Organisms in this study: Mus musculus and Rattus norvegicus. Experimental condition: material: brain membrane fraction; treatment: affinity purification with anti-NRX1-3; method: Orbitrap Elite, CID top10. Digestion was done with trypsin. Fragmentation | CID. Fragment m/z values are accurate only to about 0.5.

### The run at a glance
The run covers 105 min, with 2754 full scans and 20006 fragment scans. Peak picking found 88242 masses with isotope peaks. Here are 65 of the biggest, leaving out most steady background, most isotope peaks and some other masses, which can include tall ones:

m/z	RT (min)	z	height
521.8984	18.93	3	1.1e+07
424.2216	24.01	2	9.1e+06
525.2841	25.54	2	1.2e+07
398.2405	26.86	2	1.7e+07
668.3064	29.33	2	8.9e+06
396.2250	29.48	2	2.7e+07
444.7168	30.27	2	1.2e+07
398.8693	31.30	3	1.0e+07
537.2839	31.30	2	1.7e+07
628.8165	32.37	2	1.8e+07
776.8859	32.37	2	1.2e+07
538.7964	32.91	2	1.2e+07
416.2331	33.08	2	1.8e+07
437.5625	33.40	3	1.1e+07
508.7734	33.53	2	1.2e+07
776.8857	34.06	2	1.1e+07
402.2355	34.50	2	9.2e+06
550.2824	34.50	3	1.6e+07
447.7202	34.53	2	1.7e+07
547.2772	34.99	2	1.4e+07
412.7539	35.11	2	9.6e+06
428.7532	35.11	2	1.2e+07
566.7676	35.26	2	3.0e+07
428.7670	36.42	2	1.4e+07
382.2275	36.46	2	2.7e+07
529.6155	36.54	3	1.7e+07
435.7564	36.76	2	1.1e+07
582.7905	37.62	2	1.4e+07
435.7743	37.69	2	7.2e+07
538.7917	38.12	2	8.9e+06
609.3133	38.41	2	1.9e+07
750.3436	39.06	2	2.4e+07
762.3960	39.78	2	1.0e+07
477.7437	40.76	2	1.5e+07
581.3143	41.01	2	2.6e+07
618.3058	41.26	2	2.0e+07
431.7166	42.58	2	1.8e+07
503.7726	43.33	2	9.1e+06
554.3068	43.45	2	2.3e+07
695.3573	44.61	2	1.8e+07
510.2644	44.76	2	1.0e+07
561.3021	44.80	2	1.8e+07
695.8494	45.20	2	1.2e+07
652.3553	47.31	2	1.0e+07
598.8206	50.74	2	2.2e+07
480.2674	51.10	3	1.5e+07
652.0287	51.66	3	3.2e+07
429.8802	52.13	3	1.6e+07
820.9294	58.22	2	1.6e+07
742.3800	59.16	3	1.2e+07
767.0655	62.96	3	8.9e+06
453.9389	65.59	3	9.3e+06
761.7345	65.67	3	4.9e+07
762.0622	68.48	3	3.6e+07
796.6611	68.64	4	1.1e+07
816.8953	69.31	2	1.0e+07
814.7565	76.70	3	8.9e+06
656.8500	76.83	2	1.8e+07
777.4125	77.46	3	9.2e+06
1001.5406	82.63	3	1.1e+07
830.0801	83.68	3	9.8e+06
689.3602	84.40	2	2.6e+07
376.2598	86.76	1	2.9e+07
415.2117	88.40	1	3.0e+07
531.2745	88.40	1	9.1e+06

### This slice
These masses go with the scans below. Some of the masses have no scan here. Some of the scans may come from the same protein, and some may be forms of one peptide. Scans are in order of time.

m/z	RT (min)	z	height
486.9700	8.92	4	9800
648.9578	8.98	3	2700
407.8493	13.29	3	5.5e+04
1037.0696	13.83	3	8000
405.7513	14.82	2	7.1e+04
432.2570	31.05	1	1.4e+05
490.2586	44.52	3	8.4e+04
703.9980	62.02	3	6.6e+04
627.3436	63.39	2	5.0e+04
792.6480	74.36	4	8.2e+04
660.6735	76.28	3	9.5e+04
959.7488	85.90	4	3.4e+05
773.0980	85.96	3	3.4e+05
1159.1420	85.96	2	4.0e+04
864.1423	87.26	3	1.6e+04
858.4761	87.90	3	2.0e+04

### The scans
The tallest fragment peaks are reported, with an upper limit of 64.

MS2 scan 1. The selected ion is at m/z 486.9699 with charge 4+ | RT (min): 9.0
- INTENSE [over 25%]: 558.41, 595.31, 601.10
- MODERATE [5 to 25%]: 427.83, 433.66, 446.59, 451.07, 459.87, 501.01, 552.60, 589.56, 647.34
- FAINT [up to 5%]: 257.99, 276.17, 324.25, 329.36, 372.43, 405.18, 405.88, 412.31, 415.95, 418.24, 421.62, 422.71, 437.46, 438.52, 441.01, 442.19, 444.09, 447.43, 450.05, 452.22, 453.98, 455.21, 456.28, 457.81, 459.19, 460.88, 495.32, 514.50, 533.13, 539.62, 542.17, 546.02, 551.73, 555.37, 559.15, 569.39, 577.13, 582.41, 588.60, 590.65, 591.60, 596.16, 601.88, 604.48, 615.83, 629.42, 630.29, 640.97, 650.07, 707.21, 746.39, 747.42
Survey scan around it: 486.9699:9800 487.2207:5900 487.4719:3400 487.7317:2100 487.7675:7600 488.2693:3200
Marked peaks:
- 276.17: y2 +EK
- 405.18: y3 +E
- 501.01: y13^3
- 558.41: y15^3 +GD
- 601.10: y16^3 +Q
- 433.66: b13^3 or y11^3
- 647.34: y5 or b7
Candidate: GSQGDSDGKHETVNQEEK [99%]
Source protein: Ephrin-B1 (Efnb1, P52795)

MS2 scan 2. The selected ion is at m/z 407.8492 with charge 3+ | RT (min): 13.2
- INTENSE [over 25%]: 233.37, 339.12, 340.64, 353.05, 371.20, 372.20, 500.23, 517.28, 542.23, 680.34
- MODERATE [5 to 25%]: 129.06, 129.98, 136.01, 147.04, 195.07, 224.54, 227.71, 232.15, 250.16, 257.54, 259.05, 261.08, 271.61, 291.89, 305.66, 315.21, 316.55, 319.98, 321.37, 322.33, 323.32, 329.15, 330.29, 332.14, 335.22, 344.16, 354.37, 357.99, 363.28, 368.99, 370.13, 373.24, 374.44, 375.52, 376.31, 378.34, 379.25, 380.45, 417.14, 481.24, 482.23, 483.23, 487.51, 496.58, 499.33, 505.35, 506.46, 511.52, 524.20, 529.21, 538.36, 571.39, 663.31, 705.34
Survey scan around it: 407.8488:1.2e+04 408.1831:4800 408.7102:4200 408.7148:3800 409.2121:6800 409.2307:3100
Marked peaks:
- 147.04: y1 +K
- 261.08: y2 +N
- 517.28: y4 +QQ
- 680.34: y5 +Y
- 340.64: y5^2
- 195.07: b2 +GH
- 542.23: b5 +ESM
- 271.61: b5^2
- 705.34: b6 +Y
- 353.05: b6^2
- 417.14: b7^2 +Q
- 481.24: b8^2 +Q
- 538.36: b9^2 +N
- 371.20: y3-H2O
- 372.20: y3-NH3
- 500.23: y4-NH3
- 505.35: y8-H2O^2
- 524.20: b5-H2O
- 136.01: Imm-Y
- 373.24: y3-NH3 M+1
Candidate: GHESMYQQNK [98%]
Source protein: Phospholipid phosphatase-related protein type 3 (Plppr3, Q7TPB0)

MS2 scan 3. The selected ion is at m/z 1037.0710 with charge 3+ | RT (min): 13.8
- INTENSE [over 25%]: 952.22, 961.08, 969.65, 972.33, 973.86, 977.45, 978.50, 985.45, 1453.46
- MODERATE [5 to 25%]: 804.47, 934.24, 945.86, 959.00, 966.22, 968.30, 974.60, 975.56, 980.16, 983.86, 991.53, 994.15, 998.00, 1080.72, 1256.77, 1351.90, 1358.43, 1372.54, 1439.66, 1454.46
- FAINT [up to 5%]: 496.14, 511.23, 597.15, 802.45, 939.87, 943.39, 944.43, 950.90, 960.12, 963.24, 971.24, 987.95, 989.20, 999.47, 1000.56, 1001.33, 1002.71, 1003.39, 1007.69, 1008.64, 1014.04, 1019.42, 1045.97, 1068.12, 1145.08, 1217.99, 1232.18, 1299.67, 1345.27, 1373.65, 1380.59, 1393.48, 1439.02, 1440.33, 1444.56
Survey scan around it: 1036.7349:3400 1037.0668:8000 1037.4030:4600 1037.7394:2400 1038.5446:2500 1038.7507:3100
Marked peaks: none
Candidate: no peptide assigned

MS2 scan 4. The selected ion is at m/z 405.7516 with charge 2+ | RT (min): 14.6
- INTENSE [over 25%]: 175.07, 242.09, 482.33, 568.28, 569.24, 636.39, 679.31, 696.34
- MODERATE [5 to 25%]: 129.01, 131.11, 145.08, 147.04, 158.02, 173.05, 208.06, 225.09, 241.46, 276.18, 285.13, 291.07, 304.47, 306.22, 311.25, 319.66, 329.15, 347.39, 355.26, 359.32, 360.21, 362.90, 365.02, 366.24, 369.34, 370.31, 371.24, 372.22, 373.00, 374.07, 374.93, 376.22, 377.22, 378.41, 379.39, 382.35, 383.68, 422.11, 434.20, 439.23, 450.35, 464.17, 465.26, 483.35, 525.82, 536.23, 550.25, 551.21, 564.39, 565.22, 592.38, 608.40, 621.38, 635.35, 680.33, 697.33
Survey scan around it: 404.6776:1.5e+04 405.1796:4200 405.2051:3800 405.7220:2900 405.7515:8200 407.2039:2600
Marked peaks:
- 175.07: y1 +R
- 482.33: y4 +LHG
- 569.24: y5 +S
- 285.13: y5^2
- 697.33: y6 +K
- 242.09: b2 +LK
- 329.15: b3 +S
- 636.39: b6 +LHG
- 158.02: y1-NH3
- 679.31: y6-H2O
- 225.09: b2-NH3
- 311.25: b3-H2O
- 483.35: y4 M+1
Candidate: LKSLHGR [70%] or something unlisted [30%]
Source protein: Centrobin, centrosomal BRCA2 interacting protein (Cntrob, H3BJ47), if the peptide is right

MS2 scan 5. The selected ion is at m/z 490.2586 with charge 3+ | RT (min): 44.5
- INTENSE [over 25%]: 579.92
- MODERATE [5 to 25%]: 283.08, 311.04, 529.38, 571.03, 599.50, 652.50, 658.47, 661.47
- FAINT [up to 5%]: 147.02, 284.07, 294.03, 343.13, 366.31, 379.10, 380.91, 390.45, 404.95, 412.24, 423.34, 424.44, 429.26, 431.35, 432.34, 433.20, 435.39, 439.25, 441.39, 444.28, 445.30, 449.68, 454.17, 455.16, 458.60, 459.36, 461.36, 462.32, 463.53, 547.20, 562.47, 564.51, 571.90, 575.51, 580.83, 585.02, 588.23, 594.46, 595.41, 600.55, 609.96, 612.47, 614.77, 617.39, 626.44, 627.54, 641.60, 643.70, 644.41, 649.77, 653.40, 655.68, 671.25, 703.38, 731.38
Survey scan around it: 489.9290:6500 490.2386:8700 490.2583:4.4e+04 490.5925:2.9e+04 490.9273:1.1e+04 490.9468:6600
Marked peaks:
- 594.46: y5
- 366.31: y6^2 +H
- 423.34: y7^2 +N
- 529.38: y9^2 +VI
- 579.92: y10^2 +T
- 661.47: y11^2 +Y
- 311.04: b2 +FY
- 412.24: b3 +T
- 571.03: y10-H2O^2
- 652.50: y11-H2O^2
- 283.08: a2
Candidate: FYTVINHYNVAK [99%]
Source protein: Neuronal vesicle trafficking-associated protein 1 (Nsg1, Q62092)

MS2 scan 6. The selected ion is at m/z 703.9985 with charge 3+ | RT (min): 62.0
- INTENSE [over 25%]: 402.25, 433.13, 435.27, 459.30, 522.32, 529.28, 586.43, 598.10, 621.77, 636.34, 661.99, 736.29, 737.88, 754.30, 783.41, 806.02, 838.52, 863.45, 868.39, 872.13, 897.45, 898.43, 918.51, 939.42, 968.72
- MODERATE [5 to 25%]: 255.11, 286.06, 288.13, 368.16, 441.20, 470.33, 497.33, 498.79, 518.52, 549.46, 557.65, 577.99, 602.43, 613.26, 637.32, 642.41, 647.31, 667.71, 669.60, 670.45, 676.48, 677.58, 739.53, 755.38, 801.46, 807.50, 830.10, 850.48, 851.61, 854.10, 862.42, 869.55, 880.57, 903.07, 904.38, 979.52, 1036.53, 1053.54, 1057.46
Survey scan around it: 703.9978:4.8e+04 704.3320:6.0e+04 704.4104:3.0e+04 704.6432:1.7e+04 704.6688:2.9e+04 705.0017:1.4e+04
Marked peaks:
- 288.13: y2 +LR
- 435.27: y3 +F
- 522.32: y4 +S
- 636.34: y5 +N
- 783.41: y6 +F
- 897.45: y7 +N
- 1057.46: y8 +C(cam)
- 529.28: y8^2
- 586.43: y10^2 +GG
- 621.77: y11^2 +A
- 807.50: y15^2
- 872.13: y16^2 +E
- 368.16: b5
- 497.33: b6 +E
- 754.30: b9 +GSI
- 868.39: b10 +N
- 939.42: b11 +A
- 470.33: b11^2
- 498.79: b12^2 +G
- 1053.54: b13 +G
- 737.88: b16^2 +C(cam)NF
- 838.52: b18^2 +NS
- 968.72: b20^2 +FL
- 903.07: b19-H2O^2
- 637.32: y5 M+1
- 869.55: b10 M+1
- 898.43: y7 M+1
Candidate: GPGGVEGSINAGGC(cam)NFNSFLR [99%]
Source protein: Phospholipid phosphatase-related protein type 3 (Plppr3, Q7TPB0)

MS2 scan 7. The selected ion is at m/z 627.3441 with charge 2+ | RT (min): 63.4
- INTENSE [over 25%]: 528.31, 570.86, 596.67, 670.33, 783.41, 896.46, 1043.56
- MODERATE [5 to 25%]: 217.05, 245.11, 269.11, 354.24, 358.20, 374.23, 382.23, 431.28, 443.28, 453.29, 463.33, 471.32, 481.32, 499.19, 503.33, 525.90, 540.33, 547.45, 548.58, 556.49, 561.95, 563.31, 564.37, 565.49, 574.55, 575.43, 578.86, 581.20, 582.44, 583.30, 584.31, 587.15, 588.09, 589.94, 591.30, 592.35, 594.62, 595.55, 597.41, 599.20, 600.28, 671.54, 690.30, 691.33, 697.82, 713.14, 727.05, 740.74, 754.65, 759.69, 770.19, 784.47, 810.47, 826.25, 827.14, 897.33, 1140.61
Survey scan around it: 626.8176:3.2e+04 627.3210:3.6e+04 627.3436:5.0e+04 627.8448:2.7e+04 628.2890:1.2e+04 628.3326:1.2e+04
Marked peaks:
- 358.20: y3 +PNK
- 471.32: y4 +I
- 1043.56: y9
- 1140.61: y10 +P
- 570.86: y10^2
- 783.41: b7
- 896.46: b8 +I
- 453.29: y4-H2O
- 784.47: b7 M+1
- 897.33: b8 M+1
Candidate: LPGQAC(cam)RIPNK [50%] or something unlisted [50%]
Source protein: Jouberin (Ahi1, Q8K3E5), if the peptide is right

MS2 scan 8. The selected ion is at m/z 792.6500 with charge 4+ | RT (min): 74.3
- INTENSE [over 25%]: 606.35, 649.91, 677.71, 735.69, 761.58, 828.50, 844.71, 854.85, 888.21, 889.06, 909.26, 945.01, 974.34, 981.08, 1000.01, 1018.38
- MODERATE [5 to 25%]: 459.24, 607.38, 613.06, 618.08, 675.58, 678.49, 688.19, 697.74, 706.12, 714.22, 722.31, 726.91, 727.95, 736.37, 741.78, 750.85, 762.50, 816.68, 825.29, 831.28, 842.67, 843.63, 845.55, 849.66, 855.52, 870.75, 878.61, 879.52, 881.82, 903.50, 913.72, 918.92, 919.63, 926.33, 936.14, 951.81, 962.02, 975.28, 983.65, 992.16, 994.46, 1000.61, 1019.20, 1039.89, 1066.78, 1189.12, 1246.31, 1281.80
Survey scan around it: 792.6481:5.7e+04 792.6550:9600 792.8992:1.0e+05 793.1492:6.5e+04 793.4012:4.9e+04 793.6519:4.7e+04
Marked peaks:
- 459.24: y4
- 606.35: y5 +F
- 675.58: y12^2
- 983.65: y17^2
- 1039.89: y18^2 +L
- 962.02: y24^3
- 1000.01: y25^3 +N
- 727.95: b12^2
- 1189.12: b20^2
- 1246.31: b21^2 +N
- 1281.80: b22^2 +A
- 854.85: b22^3
- 844.71: b14-H2O^2
- 926.33: y16^2 or b8
- 607.38: y5 M+1
Candidate: GLNQLTWLYLDHNHISNIDENAFNGIR [99%]
Source protein: Leucine-rich repeat transmembrane neuronal protein 3 (Lrrtm3, Q8BZ81)

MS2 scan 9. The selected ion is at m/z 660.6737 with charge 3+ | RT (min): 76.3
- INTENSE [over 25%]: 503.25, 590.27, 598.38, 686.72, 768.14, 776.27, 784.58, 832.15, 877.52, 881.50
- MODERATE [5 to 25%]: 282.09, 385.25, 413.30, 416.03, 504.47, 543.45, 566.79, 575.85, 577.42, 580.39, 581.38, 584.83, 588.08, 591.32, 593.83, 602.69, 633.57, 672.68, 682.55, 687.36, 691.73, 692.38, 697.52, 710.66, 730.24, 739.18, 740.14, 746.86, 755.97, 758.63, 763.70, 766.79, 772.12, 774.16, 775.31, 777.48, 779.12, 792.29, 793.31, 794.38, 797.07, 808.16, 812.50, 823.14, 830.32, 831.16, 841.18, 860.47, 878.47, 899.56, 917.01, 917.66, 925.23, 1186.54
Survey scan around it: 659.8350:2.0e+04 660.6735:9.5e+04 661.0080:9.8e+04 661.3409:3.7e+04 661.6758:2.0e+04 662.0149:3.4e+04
Marked peaks:
- 503.25: y4
- 590.27: y5 +S
- 776.27: y6 +W
- 877.52: y7 +T
- 575.85: y9^2 +SW
- 691.73: y11^2 +TM
- 755.97: y12^2 +Q
- 784.58: y13^2 +G
- 841.18: y14^2 +I
- 413.30: b4
- 598.38: b6 +GQ
- 830.32: b8 +TM
- 602.69: b11^2 +SWT
- 832.15: y14-H2O^2
- 282.09: b3-H2O
- 580.39: b6-H2O
- 416.03: y3 or b8^2
- 591.32: y5 M+1
- 878.47: y7 M+1
Candidate: ISVIGQTMSWTWSSLQR [99%]
Source protein: Leucine-rich repeat transmembrane neuronal protein 3 (Lrrtm3, Q8BZ81)

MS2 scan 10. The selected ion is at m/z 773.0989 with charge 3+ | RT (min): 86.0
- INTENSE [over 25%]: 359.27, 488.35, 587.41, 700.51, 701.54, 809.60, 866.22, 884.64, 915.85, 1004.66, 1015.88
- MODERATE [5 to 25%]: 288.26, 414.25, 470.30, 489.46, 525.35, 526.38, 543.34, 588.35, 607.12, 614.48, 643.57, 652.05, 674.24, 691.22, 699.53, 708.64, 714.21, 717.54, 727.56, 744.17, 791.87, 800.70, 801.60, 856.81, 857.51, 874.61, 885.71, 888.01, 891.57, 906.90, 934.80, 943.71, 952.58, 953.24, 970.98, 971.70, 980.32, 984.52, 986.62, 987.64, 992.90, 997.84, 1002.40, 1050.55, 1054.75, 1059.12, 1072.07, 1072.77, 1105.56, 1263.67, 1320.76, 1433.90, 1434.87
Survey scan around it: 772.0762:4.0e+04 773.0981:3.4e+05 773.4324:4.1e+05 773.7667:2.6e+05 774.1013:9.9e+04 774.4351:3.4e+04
Marked peaks:
- 288.26: y2 +LR
- 359.27: y3 +A
- 488.35: y4 +E
- 587.41: y5 +V
- 700.51: y6 +L
- 884.64: y8 +LA
- 997.84: y9 +I
- 1054.75: y10 +G
- 607.12: y12^2 +GT
- 714.21: y14^2 +IT
- 888.01: y17^2 +SNF
- 952.58: y18^2 +E
- 1002.40: y19^2 +V
- 1059.12: y20^2 +N
- 414.25: b4
- 543.34: b5 +E
- 891.57: b8 +SNF
- 1004.66: b9 +I
- 1105.56: b10 +T
- 1263.67: b12 +GT
- 1320.76: b13 +G
- 1433.90: b14 +I
- 717.54: b14^2
- 809.60: b16^2 +LA
- 866.22: b17^2 +L
- 915.85: b18^2 +V
- 980.32: b19^2 +E
- 1015.88: b20^2 +A
- 1072.07: b21^2 +L
- 470.30: y4-H2O
- 943.71: y18-H2O^2
- 525.35: b5-H2O
- 526.38: b5-NH3
- 986.62: b9-H2O
- 652.05: b13-H2O^2
- 708.64: b14-H2O^2
- 800.70: b16-H2O^2
- 970.98: b19-H2O^2
- 489.46: y4 M+1
- 588.35: y5 M+1
- 701.54: y6 M+1
- 885.71: y8 M+1
- 1434.87: b14 M+1
Candidate: SLNVESNFITGTGILALVEALR [99%]
Source protein: Tropomodulin-2 (Tmod2, Q9JKK7)

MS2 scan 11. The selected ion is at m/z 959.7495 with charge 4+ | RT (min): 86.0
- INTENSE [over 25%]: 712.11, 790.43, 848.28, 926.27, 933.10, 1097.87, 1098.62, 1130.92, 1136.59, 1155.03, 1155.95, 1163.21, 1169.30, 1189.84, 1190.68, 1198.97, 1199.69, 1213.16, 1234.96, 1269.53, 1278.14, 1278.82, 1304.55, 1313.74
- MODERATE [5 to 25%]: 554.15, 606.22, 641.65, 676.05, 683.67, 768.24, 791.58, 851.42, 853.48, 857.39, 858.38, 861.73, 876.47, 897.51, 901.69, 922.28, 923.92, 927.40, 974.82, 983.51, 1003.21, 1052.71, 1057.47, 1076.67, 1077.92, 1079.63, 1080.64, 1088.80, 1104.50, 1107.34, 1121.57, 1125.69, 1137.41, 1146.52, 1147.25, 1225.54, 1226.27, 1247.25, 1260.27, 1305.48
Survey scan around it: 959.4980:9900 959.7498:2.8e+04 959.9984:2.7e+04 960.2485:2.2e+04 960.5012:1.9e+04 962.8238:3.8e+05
Marked peaks:
- 926.27: y17^2
- 1097.87: y20^2 +TEL
- 1155.03: y21^2 +D
- 1198.97: y22^2 +S
- 1278.14: y24^2 +SA
- 1136.59: y32^3
- 768.24: b7
- 897.51: b8 +E
- 1079.63: b10-H2O
Candidate: VTLDPELEEALASASDTELYDLAAVLGVHNLLNNPK with an M+1 precursor [20%] or VTLDPELEEALASASDTELYDLAAVLGVHNLLN(deam)NPK [10%] or VTLDPELEEALASASDTELYDLAAVLGVHN(deam)LLNNPK [10%] or VTLDPELEEALASASDTELYDLAAVLGVHNLLNN(deam)PK [10%] or something unlisted [50%]
Source protein: Tropomodulin-2 (Tmod2, Q9JKK7), if the peptide is right

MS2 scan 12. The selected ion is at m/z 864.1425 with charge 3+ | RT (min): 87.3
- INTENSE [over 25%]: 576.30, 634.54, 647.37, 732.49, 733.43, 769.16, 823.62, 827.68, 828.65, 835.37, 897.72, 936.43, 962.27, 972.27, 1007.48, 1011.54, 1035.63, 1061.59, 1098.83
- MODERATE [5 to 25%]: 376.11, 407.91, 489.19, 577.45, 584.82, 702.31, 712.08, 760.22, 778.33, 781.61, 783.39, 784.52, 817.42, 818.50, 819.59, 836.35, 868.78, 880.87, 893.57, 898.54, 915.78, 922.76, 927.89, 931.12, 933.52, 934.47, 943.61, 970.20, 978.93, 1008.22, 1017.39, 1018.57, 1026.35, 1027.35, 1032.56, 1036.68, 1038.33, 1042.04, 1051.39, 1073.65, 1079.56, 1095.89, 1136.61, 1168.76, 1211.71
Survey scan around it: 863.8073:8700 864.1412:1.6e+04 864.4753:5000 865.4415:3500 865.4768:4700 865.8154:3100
Marked peaks:
- 376.11: y3 +DNK
- 489.19: y4 +L
- 576.30: y5 +S
- 647.37: y6 +A
- 778.33: y7 +M
- 835.37: y8 +G
- 936.43: y9 +T
- 732.49: b6
- 1168.76: b10
- 827.68: b15^2
- 972.27: b18^2 +TGM
- 1051.39: b20^2 +AS
- 769.16: b14-H2O^2
- 897.72: b17-H2O^2
- 1098.83: b21-H2O^2
- 817.42: y8-H2O or a7
- 1035.63: y10 or y20^2
- 577.45: y5 M+1
- 733.43: b6 M+1
- 836.35: y8 M+1
Candidate: M(ox)LQMLVLPLIVSSLVTGMASLDNK with an M+1 precursor [45%] or MLQM(ox)LVLPLIVSSLVTGMASLDNK with an M+1 precursor [40%]
Source protein: Excitatory amino acid transporter 4 (Slc1a6, O35544)

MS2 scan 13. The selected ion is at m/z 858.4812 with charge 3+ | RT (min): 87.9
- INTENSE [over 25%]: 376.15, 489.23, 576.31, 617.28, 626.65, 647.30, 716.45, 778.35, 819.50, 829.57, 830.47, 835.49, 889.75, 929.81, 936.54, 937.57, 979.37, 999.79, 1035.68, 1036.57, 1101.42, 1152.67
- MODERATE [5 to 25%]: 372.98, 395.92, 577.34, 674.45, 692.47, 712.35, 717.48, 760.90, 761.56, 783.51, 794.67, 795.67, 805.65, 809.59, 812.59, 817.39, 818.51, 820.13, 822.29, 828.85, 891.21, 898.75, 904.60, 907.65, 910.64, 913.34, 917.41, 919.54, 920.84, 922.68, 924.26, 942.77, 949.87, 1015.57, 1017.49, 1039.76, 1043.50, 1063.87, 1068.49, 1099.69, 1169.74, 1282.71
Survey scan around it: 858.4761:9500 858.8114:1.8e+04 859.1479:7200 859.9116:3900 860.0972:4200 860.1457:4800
Marked peaks:
- 376.15: y3 +DNK
- 489.23: y4 +L
- 576.31: y5 +S
- 647.30: y6 +A
- 778.35: y7 +M
- 835.49: y8 +G
- 936.54: y9 +T
- 929.81: y18^2
- 979.37: y19^2 +V
- 1035.68: y20^2 +L
- 1101.42: y21^2 +M
- 617.28: b5
- 716.45: b6 +V
- 829.57: b7 +L
- 1152.67: b10 +PLI
- 819.50: b15^2
- 898.75: b17^2 +TG
- 999.79: b19^2 +MA
- 1099.69: b21^2 +SL
- 817.39: y8-H2O
- 1017.49: y10-H2O
- 760.90: b14-H2O^2
- 889.75: b17-H2O^2
- 577.34: y5 M+1
- 717.48: b6 M+1
- 830.47: b7 M+1
- 937.57: y9 M+1
Candidate: MLQMLVLPLIVSSLVTGMASLDNK [99%]
Source protein: Excitatory amino acid transporter 4 (Slc1a6, O35544)

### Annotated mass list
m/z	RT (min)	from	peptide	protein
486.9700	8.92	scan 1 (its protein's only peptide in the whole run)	GSQGDSDGKHETVNQEEK	Efnb1 (rests on one peptide)
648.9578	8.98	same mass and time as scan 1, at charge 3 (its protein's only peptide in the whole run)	GSQGDSDGKHETVNQEEK	Efnb1 (rests on one peptide)
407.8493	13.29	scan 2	GHESMYQQNK	Plppr3
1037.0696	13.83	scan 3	not assigned	-
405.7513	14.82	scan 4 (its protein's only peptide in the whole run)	LKSLHGR (uncertain)	Cntrob, if the peptide is right (rests on one peptide)
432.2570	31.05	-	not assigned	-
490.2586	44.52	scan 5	FYTVINHYNVAK	Nsg1
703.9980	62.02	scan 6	GPGGVEGSINAGGC(cam)NFNSFLR	Plppr3
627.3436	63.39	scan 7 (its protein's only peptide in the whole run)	LPGQAC(cam)RIPNK (uncertain)	Ahi1, if the peptide is right (rests on one peptide)
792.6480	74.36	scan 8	GLNQLTWLYLDHNHISNIDENAFNGIR	Lrrtm3
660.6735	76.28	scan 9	ISVIGQTMSWTWSSLQR	Lrrtm3
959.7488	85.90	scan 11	VTLDPELEEALASASDTELYDLAAVLGVHNLLNNPK with an M+1 precursor (only a guess)	Tmod2, if the peptide is right
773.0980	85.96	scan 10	SLNVESNFITGTGILALVEALR	Tmod2
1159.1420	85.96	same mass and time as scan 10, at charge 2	SLNVESNFITGTGILALVEALR	Tmod2
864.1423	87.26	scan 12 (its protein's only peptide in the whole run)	M(ox)LQMLVLPLIVSSLVTGMASLDNK with an M+1 precursor (site uncertain)	Slc1a6 (rests on one peptide)
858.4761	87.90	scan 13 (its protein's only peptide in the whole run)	MLQMLVLPLIVSSLVTGMASLDNK	Slc1a6 (rests on one peptide)

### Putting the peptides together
- Scans 2 and 6: 2 peptides of Phospholipid phosphatase-related protein type 3 (Plppr3, Q7TPB0). These scans cover residues 106-126 and 308-317 of its 716 residues.
- Scans 8 and 9: 2 peptides of Leucine-rich repeat transmembrane neuronal protein 3 (Lrrtm3, Q8BZ81). These scans cover residues 83-109 and 241-257 of its 582 residues.